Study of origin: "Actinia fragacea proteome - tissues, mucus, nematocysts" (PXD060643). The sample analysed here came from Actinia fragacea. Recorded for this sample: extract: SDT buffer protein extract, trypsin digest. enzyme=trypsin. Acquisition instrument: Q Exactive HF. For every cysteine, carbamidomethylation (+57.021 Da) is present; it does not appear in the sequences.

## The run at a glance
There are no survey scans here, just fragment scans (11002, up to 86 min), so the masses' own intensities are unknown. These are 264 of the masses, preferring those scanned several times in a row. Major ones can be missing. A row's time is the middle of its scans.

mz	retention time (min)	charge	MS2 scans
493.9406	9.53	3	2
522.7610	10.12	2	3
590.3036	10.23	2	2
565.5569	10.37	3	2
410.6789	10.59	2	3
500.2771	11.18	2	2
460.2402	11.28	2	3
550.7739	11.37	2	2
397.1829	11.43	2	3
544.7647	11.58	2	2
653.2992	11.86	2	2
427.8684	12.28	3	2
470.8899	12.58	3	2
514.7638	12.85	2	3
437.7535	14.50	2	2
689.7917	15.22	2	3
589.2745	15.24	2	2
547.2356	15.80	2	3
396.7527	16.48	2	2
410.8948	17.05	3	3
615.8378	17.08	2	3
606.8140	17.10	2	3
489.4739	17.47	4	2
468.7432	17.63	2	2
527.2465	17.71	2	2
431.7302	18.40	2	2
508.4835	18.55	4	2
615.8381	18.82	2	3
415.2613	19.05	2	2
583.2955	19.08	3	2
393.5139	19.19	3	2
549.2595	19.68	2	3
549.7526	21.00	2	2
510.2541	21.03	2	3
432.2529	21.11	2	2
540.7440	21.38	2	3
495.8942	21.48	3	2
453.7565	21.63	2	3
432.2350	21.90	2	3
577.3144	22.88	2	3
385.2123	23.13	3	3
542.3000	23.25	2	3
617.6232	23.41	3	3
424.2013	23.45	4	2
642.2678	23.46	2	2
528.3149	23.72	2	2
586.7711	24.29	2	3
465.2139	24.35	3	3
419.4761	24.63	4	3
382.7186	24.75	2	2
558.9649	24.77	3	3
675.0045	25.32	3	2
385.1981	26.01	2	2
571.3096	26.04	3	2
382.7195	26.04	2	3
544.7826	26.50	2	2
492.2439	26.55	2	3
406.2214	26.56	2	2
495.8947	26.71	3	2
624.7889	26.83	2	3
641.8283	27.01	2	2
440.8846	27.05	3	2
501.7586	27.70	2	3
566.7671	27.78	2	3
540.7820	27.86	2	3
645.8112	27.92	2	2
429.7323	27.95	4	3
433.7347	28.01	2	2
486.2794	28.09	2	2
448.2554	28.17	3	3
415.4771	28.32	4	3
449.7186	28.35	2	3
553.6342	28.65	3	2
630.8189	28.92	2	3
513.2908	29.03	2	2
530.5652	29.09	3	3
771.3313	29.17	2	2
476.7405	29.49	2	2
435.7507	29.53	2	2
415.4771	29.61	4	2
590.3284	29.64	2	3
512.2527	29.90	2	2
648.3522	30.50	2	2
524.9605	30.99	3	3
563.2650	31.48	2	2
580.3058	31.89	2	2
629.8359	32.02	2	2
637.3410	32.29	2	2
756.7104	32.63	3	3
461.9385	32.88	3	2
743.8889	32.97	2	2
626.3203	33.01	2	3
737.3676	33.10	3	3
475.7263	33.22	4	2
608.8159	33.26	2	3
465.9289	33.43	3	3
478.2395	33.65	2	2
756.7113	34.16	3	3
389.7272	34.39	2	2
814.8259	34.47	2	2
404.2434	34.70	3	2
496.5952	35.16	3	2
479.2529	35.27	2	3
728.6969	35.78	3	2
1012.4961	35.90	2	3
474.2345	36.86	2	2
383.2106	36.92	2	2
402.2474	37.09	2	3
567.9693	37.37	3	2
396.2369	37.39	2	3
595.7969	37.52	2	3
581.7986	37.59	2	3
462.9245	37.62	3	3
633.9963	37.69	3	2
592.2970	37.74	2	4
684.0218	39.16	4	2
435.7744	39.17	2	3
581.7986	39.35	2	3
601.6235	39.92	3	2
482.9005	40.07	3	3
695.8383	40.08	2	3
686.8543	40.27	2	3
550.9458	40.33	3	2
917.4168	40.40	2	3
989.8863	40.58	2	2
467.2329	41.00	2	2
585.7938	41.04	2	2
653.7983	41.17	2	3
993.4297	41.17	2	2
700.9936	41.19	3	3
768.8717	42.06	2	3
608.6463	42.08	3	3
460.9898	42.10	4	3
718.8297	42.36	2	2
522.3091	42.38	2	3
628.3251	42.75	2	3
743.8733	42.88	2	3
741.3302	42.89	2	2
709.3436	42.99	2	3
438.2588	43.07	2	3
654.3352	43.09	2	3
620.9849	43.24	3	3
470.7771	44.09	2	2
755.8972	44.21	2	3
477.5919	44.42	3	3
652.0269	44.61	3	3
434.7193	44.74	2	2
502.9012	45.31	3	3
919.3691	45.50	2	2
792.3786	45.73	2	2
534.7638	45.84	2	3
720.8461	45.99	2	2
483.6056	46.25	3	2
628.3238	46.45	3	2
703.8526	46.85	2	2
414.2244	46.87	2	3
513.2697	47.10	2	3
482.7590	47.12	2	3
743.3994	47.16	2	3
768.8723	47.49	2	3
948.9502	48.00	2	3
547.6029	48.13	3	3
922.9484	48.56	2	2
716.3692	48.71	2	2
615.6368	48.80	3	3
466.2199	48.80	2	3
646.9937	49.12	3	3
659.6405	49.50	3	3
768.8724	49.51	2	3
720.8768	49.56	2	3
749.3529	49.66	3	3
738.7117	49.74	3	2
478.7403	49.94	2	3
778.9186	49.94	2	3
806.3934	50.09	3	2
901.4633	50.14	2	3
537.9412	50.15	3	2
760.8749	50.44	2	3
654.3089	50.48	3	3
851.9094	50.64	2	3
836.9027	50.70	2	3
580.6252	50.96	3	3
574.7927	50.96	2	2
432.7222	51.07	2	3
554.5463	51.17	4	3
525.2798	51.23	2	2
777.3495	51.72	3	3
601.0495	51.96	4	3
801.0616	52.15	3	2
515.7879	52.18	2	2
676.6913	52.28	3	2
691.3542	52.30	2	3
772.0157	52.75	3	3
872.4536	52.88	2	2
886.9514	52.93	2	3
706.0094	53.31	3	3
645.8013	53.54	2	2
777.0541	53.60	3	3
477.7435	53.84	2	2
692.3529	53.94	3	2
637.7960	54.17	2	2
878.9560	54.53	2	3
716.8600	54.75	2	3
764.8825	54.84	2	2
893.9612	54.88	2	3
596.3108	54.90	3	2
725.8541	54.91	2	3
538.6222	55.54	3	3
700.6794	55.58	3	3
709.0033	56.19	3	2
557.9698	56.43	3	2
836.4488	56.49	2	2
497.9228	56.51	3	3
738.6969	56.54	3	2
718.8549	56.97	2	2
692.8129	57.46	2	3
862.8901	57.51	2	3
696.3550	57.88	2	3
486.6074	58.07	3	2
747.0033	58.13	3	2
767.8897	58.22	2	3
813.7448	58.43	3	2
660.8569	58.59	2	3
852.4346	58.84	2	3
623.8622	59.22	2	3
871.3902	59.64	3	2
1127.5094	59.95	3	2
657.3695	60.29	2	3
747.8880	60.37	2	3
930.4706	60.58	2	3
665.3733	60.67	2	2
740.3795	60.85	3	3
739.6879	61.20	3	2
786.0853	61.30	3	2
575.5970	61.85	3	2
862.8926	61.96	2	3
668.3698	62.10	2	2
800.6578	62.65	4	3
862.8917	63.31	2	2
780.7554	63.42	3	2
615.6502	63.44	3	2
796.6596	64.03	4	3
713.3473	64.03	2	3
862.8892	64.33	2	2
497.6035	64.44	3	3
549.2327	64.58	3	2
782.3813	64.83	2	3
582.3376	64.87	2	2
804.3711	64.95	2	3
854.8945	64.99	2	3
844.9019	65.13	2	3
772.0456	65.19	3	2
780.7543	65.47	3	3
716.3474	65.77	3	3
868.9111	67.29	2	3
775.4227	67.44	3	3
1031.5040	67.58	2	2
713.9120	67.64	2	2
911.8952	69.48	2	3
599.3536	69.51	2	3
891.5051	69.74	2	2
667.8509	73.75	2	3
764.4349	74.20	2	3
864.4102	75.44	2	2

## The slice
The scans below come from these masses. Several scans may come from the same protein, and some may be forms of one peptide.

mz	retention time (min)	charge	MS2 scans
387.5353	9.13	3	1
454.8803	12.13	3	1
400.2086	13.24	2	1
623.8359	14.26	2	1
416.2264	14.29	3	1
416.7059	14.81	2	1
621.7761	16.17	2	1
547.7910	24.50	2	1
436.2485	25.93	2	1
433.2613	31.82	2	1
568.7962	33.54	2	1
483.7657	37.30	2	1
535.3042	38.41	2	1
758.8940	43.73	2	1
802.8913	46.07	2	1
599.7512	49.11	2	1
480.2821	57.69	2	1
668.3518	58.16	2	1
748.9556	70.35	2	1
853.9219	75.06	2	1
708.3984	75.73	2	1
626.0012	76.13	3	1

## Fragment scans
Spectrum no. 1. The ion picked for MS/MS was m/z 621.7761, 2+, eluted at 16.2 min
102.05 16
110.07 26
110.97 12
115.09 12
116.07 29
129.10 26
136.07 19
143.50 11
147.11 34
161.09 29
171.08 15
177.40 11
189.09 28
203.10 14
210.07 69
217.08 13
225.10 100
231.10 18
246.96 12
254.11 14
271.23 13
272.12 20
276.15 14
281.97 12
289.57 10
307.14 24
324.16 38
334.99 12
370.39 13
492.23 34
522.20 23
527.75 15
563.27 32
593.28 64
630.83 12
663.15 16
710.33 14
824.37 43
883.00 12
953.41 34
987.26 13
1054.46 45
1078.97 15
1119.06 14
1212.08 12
Candidate sequences:
  STTENFASEEK (prob. 99%)
Source protein: Aminopeptidase (LOC116307796, A0A6P8J852, Actinia tenebrosa)
Explained peaks:
  147.11 y(1)
  276.15 y(2)
  492.23 y(4)
  563.27 y(5)
  710.33 y(6)
  824.37 y(7)
  953.41 y(8)
  1054.46 y(9)
  189.09 b(2)
  129.10 y(1)-H2O
  171.08 b(2)-H2O
  272.12 b(3)-H2O
  161.09 a(2)
  102.05 E immonium

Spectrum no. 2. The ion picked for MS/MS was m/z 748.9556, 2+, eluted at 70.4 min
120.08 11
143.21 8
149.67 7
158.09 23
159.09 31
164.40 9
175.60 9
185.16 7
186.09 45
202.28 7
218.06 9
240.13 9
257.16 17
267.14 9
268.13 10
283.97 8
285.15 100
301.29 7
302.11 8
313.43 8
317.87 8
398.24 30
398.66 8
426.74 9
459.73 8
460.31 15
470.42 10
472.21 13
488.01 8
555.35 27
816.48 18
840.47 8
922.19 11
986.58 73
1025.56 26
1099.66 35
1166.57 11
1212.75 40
Candidate sequences:
  NAVLLGLEQVSIIK (prob. 90%)
Source protein: Dipeptidase (LOC116300606, A0A6P8IF70, Actinia tenebrosa)
Explained peaks:
  460.31 y(4)
  816.48 y(7)
  986.58 y(9)
  1099.66 y(10)
  1212.75 y(11)
  186.09 b(2)
  285.15 b(3)
  398.24 b(4)
  267.14 b(3)-H2O
  268.13 b(3)-NH3
  158.09 a(2)
  257.16 a(3)

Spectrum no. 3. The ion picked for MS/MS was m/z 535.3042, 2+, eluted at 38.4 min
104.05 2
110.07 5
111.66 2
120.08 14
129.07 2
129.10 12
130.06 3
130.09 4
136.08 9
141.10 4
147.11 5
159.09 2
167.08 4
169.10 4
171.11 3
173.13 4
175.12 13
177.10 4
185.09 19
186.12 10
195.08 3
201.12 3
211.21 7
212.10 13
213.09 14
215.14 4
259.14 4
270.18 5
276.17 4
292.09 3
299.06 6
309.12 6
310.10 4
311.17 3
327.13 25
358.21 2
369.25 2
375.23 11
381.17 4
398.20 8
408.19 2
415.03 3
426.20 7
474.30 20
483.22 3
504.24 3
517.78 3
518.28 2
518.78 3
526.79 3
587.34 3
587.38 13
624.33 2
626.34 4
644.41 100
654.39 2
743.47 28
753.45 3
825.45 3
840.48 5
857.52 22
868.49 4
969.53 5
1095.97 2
Candidate sequences:
  DPNVGLVVTR (prob. 99%)
Source protein: Protocadherin-like protein (LOC116305706, A0A6P8J133, Actinia tenebrosa)
Explained peaks:
  175.12 y(1)
  276.17 y(2)
  375.23 y(3)
  474.30 y(4)
  587.38 y(5)
  644.41 y(6)
  743.47 y(7)
  857.52 y(8)
  213.09 b(2)
  327.13 b(3)
  426.20 b(4)
  483.22 b(5)
  259.14 y(2)-NH3
  358.21 y(3)-NH3
  840.48 y(8)-NH3
  195.08 b(2)-H2O
  309.12 b(3)-H2O
  310.10 b(3)-NH3
  408.19 b(4)-H2O
  185.09 a(2)
  398.20 a(4)
  526.79 prec-NH3^2
  171.11 internal GL
  173.13 internal VT-CO
  201.12 internal VT
  212.10 internal PN
  270.18 internal VGL
  311.17 internal PNV
  369.25 internal VGLV

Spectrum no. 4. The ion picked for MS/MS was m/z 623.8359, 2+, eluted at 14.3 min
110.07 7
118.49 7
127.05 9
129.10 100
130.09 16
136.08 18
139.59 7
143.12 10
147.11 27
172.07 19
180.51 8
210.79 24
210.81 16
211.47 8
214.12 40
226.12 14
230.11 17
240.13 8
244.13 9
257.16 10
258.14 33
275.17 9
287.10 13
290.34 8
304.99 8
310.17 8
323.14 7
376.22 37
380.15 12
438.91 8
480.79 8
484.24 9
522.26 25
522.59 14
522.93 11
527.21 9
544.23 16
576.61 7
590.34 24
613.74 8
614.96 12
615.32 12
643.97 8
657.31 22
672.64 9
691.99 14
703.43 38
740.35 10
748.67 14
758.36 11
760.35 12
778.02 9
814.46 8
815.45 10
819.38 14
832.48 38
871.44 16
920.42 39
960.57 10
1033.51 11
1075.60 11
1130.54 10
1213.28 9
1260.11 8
Candidate sequences:
  GNDKELTITQK (prob. 99%)
Source protein: Aminopeptidase (LOC116307796, A0A6P8J852, Actinia tenebrosa)
Explained peaks:
  147.11 y(1)
  275.17 y(2)
  376.22 y(3)
  590.34 y(5)
  703.43 y(6)
  832.48 y(7)
  960.57 y(8)
  480.79 y(8)^2
  1075.60 y(9)
  172.07 b(2)
  287.10 b(3)
  544.23 b(5)
  657.31 b(6)
  758.36 b(7)
  871.44 b(8)
  129.10 y(1)-H2O
  130.09 y(1)-NH3
  257.16 y(2)-H2O
  258.14 y(2)-NH3
  814.46 y(7)-H2O
  815.45 y(7)-NH3
  527.21 b(5)-NH3
  740.35 b(7)-H2O
  615.32 prec-NH3^2

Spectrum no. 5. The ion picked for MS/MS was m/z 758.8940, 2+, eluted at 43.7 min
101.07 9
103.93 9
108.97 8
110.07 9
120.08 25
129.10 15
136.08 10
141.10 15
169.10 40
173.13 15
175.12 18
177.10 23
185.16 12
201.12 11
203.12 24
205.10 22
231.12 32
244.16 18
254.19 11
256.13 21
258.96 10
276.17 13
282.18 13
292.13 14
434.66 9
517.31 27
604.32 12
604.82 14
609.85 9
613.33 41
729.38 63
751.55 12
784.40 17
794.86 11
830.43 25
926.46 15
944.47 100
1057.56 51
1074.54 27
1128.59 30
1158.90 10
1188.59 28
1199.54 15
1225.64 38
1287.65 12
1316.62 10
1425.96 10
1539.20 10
Candidate sequences:
  GFSPAINTPDQITR (prob. 99%)
Source protein: Alpha-adducin-like (LOC116291292, A0A6P8HNR1, Actinia tenebrosa)
Explained peaks:
  175.12 y(1)
  276.17 y(2)
  517.31 y(4)
  729.38 y(6)
  830.43 y(7)
  944.47 y(8)
  1057.56 y(9)
  1128.59 y(10)
  1225.64 y(11)
  613.33 y(11)^2
  205.10 b(2)
  292.13 b(3)
  926.46 y(8)-H2O
  604.32 y(11)-H2O^2
  604.82 y(11)-NH3^2
  177.10 a(2)
  141.10 internal PA-CO
  169.10 internal PA
  256.13 internal SPA
  282.18 internal PAI
  101.07 Q immonium
  120.08 F immonium

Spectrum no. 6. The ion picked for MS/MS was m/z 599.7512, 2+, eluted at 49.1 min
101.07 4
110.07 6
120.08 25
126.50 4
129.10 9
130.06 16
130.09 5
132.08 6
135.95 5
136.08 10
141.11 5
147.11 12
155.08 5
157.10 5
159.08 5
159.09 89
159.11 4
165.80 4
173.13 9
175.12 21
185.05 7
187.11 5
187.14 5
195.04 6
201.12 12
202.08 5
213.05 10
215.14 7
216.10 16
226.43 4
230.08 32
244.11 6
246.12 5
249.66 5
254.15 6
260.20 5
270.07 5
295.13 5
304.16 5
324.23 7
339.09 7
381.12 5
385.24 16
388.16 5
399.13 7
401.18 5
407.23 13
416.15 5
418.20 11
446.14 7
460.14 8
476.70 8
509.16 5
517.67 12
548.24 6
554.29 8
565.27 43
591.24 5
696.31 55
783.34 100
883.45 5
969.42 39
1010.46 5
Candidate sequences:
  DNWSMFNER (prob. 99%)
Source protein: Aminopeptidase (LOC116307796, A0A6P8J852, Actinia tenebrosa)
Explained peaks:
  175.12 y(1)
  304.16 y(2)
  418.20 y(3)
  565.27 y(4)
  696.31 y(5)
  783.34 y(6)
  969.42 y(7)
  230.08 b(2)
  416.15 b(3)
  401.18 y(3)-NH3
  548.24 y(4)-NH3
  476.70 y(7)-NH3^2
  213.05 b(2)-NH3
  399.13 b(3)-NH3
  202.08 a(2)
  388.16 a(3)
  591.24 prec-NH3^2
  120.08 F immonium
  159.09 W immonium

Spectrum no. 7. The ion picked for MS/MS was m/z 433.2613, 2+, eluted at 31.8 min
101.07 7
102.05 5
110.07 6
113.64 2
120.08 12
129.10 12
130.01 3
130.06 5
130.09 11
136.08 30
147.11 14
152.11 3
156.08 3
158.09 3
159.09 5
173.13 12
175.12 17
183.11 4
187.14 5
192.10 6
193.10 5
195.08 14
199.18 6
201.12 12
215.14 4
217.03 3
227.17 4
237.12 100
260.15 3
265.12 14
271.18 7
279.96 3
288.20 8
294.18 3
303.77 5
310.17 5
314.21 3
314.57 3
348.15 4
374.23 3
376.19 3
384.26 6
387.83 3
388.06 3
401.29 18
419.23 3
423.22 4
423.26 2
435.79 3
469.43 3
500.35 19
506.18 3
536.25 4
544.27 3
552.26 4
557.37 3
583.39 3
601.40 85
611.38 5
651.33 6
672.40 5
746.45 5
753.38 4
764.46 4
Candidate sequences:
  TYTVIIR (prob. 99%)
Source protein: Protocadherin-like protein (LOC116305706, A0A6P8J133, Actinia tenebrosa)
Explained peaks:
  175.12 y(1)
  288.20 y(2)
  401.29 y(3)
  500.35 y(4)
  601.40 y(5)
  764.46 y(6)
  265.12 b(2)
  158.09 y(1)-NH3
  271.18 y(2)-NH3
  384.26 y(3)-NH3
  583.39 y(5)-H2O
  746.45 y(6)-H2O
  348.15 b(3)-H2O
  237.12 a(2)
  173.13 internal TV-CO
  183.11 internal TV-H2O
  199.18 internal II-CO
  201.12 internal TV
  227.17 internal II
  314.21 internal TVI
  136.08 Y immonium

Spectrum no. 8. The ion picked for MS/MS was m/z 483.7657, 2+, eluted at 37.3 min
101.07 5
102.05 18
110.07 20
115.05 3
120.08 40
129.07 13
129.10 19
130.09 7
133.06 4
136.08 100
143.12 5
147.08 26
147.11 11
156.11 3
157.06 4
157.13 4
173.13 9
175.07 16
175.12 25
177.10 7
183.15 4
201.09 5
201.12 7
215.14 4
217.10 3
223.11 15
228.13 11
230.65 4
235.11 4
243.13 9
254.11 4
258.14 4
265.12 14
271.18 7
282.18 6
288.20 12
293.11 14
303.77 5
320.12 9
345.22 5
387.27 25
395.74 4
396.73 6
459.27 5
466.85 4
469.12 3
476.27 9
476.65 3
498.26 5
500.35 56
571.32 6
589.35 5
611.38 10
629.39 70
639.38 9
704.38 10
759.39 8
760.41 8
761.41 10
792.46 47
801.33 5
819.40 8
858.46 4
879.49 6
Candidate sequences:
  SSYELVIR (prob. 99%)
Source protein: Protocadherin-like protein (LOC116305706, A0A6P8J133, Actinia tenebrosa)
Explained peaks:
  175.12 y(1)
  288.20 y(2)
  387.27 y(3)
  500.35 y(4)
  629.39 y(5)
  792.46 y(6)
  396.73 y(6)^2
  879.49 y(7)
  175.07 b(2)
  271.18 y(2)-NH3
  611.38 y(5)-H2O
  157.06 b(2)-H2O
  320.12 b(3)-H2O
  147.08 a(2)
  215.14 internal EL-CO
  243.13 internal EL
  265.12 internal YE-CO
  293.11 internal YE
  102.05 E immonium
  136.08 Y immonium

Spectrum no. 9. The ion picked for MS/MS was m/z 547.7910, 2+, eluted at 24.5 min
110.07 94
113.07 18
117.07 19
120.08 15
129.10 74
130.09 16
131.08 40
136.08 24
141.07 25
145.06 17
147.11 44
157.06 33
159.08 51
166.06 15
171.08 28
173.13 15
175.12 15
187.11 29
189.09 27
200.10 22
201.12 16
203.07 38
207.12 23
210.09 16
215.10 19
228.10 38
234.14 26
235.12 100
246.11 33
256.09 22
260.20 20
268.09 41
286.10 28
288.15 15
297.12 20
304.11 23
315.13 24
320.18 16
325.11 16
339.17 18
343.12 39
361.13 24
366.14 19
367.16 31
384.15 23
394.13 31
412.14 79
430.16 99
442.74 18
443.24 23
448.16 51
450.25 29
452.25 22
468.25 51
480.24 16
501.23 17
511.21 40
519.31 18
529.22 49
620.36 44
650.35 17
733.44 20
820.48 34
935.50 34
Candidate sequences:
  ASDSLTTSALK via the M+1 peak (prob. 99%)
Source protein: Protocadherin-like protein (LOC116305706, A0A6P8J133, Actinia tenebrosa)
Explained peaks:
  147.11 y(1)
  260.20 y(2)
  519.31 y(5)
  620.36 y(6)
  733.44 y(7)
  820.48 y(8)
  935.50 y(9)
  468.25 y(9)^2
  159.08 b(2)
  361.13 b(4)
  129.10 y(1)-H2O
  130.09 y(1)-NH3
  141.07 b(2)-H2O
  256.09 b(3)-H2O
  343.12 b(4)-H2O
  131.08 a(2)
  246.11 a(3)

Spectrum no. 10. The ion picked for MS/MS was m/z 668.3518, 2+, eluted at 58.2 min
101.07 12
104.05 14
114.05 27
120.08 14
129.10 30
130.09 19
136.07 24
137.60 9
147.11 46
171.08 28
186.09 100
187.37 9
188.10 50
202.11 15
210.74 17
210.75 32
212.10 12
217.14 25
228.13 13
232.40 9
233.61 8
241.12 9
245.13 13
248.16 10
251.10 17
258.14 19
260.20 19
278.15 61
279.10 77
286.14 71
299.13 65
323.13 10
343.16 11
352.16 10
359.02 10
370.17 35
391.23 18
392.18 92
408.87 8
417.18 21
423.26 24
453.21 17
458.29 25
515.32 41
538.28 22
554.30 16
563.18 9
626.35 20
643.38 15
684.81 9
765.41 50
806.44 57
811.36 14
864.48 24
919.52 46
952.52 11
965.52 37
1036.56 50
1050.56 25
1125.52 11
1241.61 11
Candidate sequences:
  DGLMLYQGPLTK (prob. 99%)
Source protein: Protocadherin-like protein (LOC116305706, A0A6P8J133, Actinia tenebrosa)
Explained peaks:
  147.11 y(1)
  248.16 y(2)
  458.29 y(4)
  515.32 y(5)
  643.38 y(6)
  806.44 y(7)
  919.52 y(8)
  1050.56 y(9)
  286.14 b(3)
  417.18 b(4)
  129.10 y(1)-H2O
  130.09 y(1)-NH3
  626.35 y(6)-NH3
  258.14 a(3)
  101.07 Q immonium
  104.05 M immonium
  136.07 Y immonium

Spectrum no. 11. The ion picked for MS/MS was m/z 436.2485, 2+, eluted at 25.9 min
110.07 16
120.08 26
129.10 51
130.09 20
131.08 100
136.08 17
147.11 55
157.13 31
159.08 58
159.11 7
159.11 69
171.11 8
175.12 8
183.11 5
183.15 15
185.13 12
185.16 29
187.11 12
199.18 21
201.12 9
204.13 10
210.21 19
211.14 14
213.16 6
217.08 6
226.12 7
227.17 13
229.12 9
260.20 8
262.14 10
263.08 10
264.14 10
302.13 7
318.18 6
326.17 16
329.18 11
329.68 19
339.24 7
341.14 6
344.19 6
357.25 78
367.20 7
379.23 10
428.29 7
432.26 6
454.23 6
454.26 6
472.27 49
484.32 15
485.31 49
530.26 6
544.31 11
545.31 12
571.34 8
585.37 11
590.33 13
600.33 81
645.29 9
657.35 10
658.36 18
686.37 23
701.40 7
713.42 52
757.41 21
Candidate sequences: unidentified

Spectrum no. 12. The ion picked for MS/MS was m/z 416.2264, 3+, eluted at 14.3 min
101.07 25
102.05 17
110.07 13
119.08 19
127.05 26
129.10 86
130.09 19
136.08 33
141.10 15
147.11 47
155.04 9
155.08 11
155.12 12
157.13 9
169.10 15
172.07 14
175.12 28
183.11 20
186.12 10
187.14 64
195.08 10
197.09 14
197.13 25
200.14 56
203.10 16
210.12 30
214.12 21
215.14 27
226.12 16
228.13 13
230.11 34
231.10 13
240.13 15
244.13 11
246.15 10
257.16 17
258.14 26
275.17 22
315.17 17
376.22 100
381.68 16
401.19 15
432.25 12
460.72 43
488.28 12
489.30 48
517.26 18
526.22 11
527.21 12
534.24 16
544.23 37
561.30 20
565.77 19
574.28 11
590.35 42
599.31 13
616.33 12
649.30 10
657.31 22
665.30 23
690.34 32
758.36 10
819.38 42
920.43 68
The same neutral mass as scan 4, at another charge and at about the same time. The peaks in common include scan 4's b(2), b(5), b(6), b(7), y(1), y(2), y(3) and y(5).
Candidate sequences:
  GNDKELTITQK (prob. 99%)
Source protein: Aminopeptidase (LOC116307796, A0A6P8J852, Actinia tenebrosa)
Explained peaks:
  147.11 y(1)
  275.17 y(2)
  376.22 y(3)
  489.30 y(4)
  590.35 y(5)
  172.07 b(2)
  544.23 b(5)
  657.31 b(6)
  758.36 b(7)
  129.10 y(1)-H2O
  130.09 y(1)-NH3
  257.16 y(2)-H2O
  258.14 y(2)-NH3
  155.04 b(2)-NH3
  526.22 b(5)-H2O
  527.21 b(5)-NH3
  101.07 Q immonium
  102.05 E immonium

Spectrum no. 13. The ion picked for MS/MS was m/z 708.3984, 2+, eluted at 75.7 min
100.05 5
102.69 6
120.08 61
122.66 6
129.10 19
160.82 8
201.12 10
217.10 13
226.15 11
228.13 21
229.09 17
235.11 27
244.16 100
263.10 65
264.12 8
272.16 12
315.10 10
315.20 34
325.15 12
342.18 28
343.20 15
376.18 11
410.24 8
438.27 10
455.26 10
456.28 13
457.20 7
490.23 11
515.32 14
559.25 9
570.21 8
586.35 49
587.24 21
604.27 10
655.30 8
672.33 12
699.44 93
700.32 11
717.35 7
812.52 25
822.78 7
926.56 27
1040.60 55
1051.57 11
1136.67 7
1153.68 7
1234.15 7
Candidate sequences:
  FDINNIIASLAPK (prob. 99%)
Source protein: Uncharacterized protein LOC116296138 (LOC116296138, A0A6P8HU84, Actinia tenebrosa)
Explained peaks:
  244.16 y(2)
  315.20 y(3)
  515.32 y(5)
  586.35 y(6)
  699.44 y(7)
  812.52 y(8)
  926.56 y(9)
  1040.60 y(10)
  1153.68 y(11)
  263.10 b(2)
  376.18 b(3)
  490.23 b(4)
  604.27 b(5)
  717.35 b(6)
  129.10 y(1)-H2O
  226.15 y(2)-H2O
  1136.67 y(11)-NH3
  587.24 b(5)-NH3
  700.32 b(6)-NH3
  235.11 a(2)
  201.12 internal SL
  228.13 internal IN
  229.09 internal NN
  272.16 internal IAS
  342.18 internal INN
  343.20 internal ASLA
  455.26 internal INNI
  457.20 internal DINN
  120.08 F immonium

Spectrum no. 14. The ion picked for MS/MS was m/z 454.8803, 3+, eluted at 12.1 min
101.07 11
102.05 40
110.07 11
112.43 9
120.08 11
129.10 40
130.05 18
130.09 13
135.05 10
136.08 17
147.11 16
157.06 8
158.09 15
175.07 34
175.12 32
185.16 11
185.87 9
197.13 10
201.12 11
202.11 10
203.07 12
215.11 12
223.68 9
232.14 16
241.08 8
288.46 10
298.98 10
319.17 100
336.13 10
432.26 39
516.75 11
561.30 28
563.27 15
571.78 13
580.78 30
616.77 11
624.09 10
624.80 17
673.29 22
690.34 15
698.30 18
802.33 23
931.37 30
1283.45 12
Candidate sequences:
  DSQRGEEEISGR (prob. 99%)
Source protein: Caldesmon-like isoform X1 (LOC116296751, A0A6P8I7L5, Actinia tenebrosa)
Explained peaks:
  175.12 y(1)
  232.14 y(2)
  319.17 y(3)
  432.26 y(4)
  561.30 y(5)
  690.34 y(6)
  516.75 y(9)^2
  580.78 y(10)^2
  203.07 b(2)
  673.29 b(6)
  802.33 b(7)
  931.37 b(8)
  158.09 y(1)-NH3
  215.11 y(2)-NH3
  571.78 y(10)-H2O^2
  175.07 a(2)
  201.12 internal IS
  101.07 Q immonium
  102.05 E immonium

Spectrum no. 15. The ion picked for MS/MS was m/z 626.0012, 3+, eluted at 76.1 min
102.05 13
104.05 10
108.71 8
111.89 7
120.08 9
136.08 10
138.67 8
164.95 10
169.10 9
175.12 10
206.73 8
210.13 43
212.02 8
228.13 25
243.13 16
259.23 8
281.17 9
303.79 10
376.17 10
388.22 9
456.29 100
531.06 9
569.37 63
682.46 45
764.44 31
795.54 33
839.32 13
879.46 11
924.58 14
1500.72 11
Candidate sequences:
  VQYDSDMLELLLPAIR (prob. 99%)
Source protein: Aminopeptidase (LOC116307796, A0A6P8J852, Actinia tenebrosa)
Explained peaks:
  175.12 y(1)
  456.29 y(4)
  569.37 y(5)
  682.46 y(6)
  795.54 y(7)
  924.58 y(8)
  228.13 b(2)
  839.32 b(7)
  1500.72 b(13)-NH3
  169.10 internal PA
  243.13 internal LE
  102.05 E immonium
  104.05 M immonium
  136.08 Y immonium

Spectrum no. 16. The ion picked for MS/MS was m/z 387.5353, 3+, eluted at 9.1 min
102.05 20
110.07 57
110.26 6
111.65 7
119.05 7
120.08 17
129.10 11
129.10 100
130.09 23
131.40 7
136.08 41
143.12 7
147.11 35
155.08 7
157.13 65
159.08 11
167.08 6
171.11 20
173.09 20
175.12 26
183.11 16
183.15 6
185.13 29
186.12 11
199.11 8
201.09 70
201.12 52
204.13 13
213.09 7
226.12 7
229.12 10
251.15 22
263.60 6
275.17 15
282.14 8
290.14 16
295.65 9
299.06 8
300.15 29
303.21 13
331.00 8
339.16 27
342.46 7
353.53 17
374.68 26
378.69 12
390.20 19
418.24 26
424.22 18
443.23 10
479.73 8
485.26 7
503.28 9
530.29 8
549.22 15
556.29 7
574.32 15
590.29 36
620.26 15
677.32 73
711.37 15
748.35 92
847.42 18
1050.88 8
Candidate sequences:
  LAEVASGDDRK (prob. 99%)
Source protein: 14-3-3-like protein 2 (LOC116286467, A0A6P8H7Y1, Actinia tenebrosa)
Explained peaks:
  147.11 y(1)
  303.21 y(2)
  418.24 y(3)
  590.29 y(5)
  295.65 y(5)^2
  677.32 y(6)
  339.16 y(6)^2
  748.35 y(7)
  374.68 y(7)^2
  847.42 y(8)
  424.22 y(8)^2
  185.13 b(2)
  129.10 y(1)-H2O
  130.09 y(1)-NH3
  479.73 y(9)-H2O^2
  157.13 a(2)
  282.14 internal AEV-H2O
  300.15 internal AEV
  102.05 E immonium

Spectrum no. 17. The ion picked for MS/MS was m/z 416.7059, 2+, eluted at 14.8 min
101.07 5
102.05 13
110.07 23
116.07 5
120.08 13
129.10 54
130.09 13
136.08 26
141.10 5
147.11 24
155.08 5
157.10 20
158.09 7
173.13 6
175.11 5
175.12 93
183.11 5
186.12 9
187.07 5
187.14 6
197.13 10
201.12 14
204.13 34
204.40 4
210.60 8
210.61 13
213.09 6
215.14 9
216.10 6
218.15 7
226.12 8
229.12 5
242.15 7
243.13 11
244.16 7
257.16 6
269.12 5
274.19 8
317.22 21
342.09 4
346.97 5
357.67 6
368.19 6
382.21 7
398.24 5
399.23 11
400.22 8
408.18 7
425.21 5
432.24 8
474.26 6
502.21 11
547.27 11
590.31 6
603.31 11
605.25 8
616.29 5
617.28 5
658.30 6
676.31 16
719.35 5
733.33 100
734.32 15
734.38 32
Candidate sequences: unidentified

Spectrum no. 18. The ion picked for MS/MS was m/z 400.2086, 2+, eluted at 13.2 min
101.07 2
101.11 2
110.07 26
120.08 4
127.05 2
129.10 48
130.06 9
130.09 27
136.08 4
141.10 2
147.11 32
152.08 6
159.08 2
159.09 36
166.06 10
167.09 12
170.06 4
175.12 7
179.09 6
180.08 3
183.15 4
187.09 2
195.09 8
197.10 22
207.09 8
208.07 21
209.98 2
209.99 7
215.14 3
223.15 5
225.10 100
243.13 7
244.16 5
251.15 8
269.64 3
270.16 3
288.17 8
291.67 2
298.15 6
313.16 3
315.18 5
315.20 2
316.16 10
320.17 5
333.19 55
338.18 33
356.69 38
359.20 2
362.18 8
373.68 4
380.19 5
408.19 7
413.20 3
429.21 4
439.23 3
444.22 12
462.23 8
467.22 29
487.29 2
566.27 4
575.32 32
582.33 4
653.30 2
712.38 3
Candidate sequences:
  SHLM[Oxidation]PAK (prob. 65%)
Source protein: Phosphatidylinositol 3-kinase catalytic subunit type 3 (LOC116307928, A0A6P8J3D0, Actinia tenebrosa), if the peptide is right
Explained peaks:
  147.11 y(1)
  315.20 y(3)
  462.23 y(4)
  575.32 y(5)
  288.17 y(5)^2
  712.38 y(6)
  356.69 y(6)^2
  225.10 b(2)
  338.18 b(3)
  653.30 b(6)
  129.10 y(1)-H2O
  130.09 y(1)-NH3
  444.22 y(4)-H2O
  207.09 b(2)-H2O
  320.17 b(3)-H2O
  197.10 a(2)
  223.15 internal HL-CO
  251.15 internal HL
  429.21 internal LM[Oxidation]PA
  101.11 K immonium
  110.07 H immonium

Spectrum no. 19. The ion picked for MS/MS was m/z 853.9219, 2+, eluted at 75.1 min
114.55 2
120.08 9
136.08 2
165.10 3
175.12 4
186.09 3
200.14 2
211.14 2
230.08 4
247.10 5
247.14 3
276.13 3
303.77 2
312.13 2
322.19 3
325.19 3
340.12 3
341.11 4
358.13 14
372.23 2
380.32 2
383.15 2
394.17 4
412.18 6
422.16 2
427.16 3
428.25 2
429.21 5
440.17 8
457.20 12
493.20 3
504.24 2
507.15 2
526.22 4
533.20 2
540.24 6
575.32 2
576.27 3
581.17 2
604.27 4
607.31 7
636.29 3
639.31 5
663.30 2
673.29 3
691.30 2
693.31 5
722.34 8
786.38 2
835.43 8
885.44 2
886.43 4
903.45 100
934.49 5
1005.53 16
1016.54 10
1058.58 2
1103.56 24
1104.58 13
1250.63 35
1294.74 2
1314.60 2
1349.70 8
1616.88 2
Candidate sequences:
  N[Deamidated]GGQVFSIPLGGMCIR (prob. 95%)
Source protein: Proteasome subunit beta (LOC116299225, A0A6P8I584, Actinia tenebrosa)
Explained peaks:
  175.12 y(1)
  636.29 y(5)
  693.31 y(6)
  903.45 y(8)
  1016.54 y(9)
  1103.56 y(10)
  1250.63 y(11)
  1349.70 y(12)
  230.08 b(3)
  358.13 b(4)
  457.20 b(5)
  604.27 b(6)
  691.30 b(7)
  886.43 y(8)-NH3
  340.12 b(4)-H2O
  341.11 b(4)-NH3
  440.17 b(5)-NH3
  673.29 b(7)-H2O
  786.38 b(8)-H2O
  429.21 a(5)
  576.27 a(6)
  663.30 a(7)
  186.09 internal GQ
  211.14 internal IP
  247.14 internal VF
  325.19 internal PLGG
  120.08 F immonium

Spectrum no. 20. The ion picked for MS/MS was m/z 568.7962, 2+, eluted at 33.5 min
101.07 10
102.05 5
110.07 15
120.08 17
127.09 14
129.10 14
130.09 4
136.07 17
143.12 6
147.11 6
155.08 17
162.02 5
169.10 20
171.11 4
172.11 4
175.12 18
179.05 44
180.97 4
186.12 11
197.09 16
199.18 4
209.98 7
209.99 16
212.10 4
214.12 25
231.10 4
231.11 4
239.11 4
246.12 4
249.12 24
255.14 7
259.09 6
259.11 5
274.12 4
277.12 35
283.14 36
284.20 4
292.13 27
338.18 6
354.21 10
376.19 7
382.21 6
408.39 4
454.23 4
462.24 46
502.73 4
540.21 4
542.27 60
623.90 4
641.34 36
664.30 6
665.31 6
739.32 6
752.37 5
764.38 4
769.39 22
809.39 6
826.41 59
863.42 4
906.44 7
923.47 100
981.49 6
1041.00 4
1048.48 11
Candidate sequences:
  VNPGQVGFYR (prob. 99%)
Source protein: Aminopeptidase (LOC116307796, A0A6P8J852, Actinia tenebrosa)
Explained peaks:
  175.12 y(1)
  338.18 y(2)
  542.27 y(4)
  641.34 y(5)
  769.39 y(6)
  826.41 y(7)
  923.47 y(8)
  462.24 y(8)^2
  214.12 b(2)
  752.37 y(6)-NH3
  809.39 y(7)-NH3
  906.44 y(8)-NH3
  197.09 b(2)-NH3
  186.12 a(2)
  127.09 internal PG-CO
  155.08 internal PG
  212.10 internal NP
  283.14 internal PGQ
  382.21 internal PGQV
  101.07 Q immonium
  120.08 F immonium
  136.07 Y immonium

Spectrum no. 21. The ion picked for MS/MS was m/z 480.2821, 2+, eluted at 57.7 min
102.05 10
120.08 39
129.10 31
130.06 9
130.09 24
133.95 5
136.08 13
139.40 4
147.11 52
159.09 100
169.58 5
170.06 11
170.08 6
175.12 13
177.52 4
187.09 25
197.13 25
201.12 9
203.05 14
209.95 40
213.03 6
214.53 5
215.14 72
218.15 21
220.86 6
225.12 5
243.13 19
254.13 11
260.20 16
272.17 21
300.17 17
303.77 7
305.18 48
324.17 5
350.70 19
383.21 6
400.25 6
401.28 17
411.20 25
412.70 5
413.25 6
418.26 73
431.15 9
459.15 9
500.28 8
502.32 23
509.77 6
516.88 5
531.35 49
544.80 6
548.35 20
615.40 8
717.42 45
Candidate sequences:
  ELWILSAK (prob. 98%)
Source protein: Hemicentin-2-like (LOC116307467, A0A6P8J9T6, Actinia tenebrosa)
Explained peaks:
  147.11 y(1)
  218.15 y(2)
  305.18 y(3)
  418.26 y(4)
  531.35 y(5)
  717.42 y(6)
  243.13 b(2)
  129.10 y(1)-H2O
  130.09 y(1)-NH3
  201.12 y(2)-NH3
  400.25 y(4)-H2O
  350.70 y(6)-NH3^2
  225.12 b(2)-H2O
  411.20 b(3)-H2O
  102.05 a(1)
  215.14 a(2)
  272.17 internal LW-CO
  300.17 internal LW
  413.25 internal LWI
  159.09 W immonium

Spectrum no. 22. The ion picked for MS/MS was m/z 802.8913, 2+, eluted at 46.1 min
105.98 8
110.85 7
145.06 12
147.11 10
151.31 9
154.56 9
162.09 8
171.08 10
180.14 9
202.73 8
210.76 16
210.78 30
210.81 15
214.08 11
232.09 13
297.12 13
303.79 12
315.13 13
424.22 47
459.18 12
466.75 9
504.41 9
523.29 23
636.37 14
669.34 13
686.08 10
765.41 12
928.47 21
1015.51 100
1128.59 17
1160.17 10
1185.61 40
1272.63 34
Candidate sequences:
  SGSTSGISYELVGGYK (prob. 99%)
Source protein: Protocadherin-like protein (LOC116305706, A0A6P8J133, Actinia tenebrosa)
Explained peaks:
  147.11 y(1)
  424.22 y(4)
  523.29 y(5)
  636.37 y(6)
  765.41 y(7)
  928.47 y(8)
  1015.51 y(9)
  1128.59 y(10)
  1185.61 y(11)
  1272.63 y(12)
  145.06 b(2)
  232.09 b(3)
  214.08 b(3)-H2O
  315.13 b(4)-H2O
  459.18 b(6)-H2O

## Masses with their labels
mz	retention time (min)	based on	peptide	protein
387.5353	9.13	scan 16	LAEVASGDDRK	14-3-3-like protein 2 (A0A6P8H7Y1)
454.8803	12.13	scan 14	DSQRGEEEISGR	Caldesmon-like isoform X1 (A0A6P8I7L5)
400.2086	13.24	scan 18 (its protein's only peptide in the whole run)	SHLM[Oxidation]PAK (uncertain)	Phosphatidylinositol 3-kinase catalytic subunit type 3 (A0A6P8J3D0), if the peptide is right (rests on one peptide)
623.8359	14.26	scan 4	GNDKELTITQK	Aminopeptidase (A0A6P8J852)
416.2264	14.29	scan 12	GNDKELTITQK	Aminopeptidase (A0A6P8J852)
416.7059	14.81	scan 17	unassigned	-
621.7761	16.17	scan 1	STTENFASEEK	Aminopeptidase (A0A6P8J852)
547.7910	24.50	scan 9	ASDSLTTSALK via the M+1 peak	Protocadherin-like protein (A0A6P8J133)
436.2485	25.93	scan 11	unassigned	-
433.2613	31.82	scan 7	TYTVIIR	Protocadherin-like protein (A0A6P8J133)
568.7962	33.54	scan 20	VNPGQVGFYR	Aminopeptidase (A0A6P8J852)
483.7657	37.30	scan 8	SSYELVIR	Protocadherin-like protein (A0A6P8J133)
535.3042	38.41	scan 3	DPNVGLVVTR	Protocadherin-like protein (A0A6P8J133)
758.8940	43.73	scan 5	GFSPAINTPDQITR	Alpha-adducin-like (A0A6P8HNR1)
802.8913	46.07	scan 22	SGSTSGISYELVGGYK	Protocadherin-like protein (A0A6P8J133)
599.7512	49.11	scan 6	DNWSMFNER	Aminopeptidase (A0A6P8J852)
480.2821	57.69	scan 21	ELWILSAK	Hemicentin-2-like (A0A6P8J9T6)
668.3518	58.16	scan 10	DGLMLYQGPLTK	Protocadherin-like protein (A0A6P8J133)
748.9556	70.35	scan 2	NAVLLGLEQVSIIK	Dipeptidase (A0A6P8IF70)
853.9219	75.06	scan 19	N[Deamidated]GGQVFSIPLGGMCIR	Proteasome subunit beta (A0A6P8I584)
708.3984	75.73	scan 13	FDINNIIASLAPK	Uncharacterized protein LOC116296138 (A0A6P8HU84)
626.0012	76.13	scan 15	VQYDSDMLELLLPAIR	Aminopeptidase (A0A6P8J852)

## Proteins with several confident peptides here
- Scans 1, 4, 6, 12, 15 and 20: 5 peptides of Aminopeptidase (LOC116307796, A0A6P8J852, Actinia tenebrosa). These scans cover residues 512-522, 578-603, 829-837 and 850-860 of its 910 residues.
- Scans 3, 7, 8, 9, 10 and 22: 6 peptides of Protocadherin-like protein (LOC116305706, A0A6P8J133, Actinia tenebrosa). These scans cover residues 60-70, 1007-1022, 1050-1057, 2288-2294, 3133-3142 and 3635-3646 of its 4473 residues.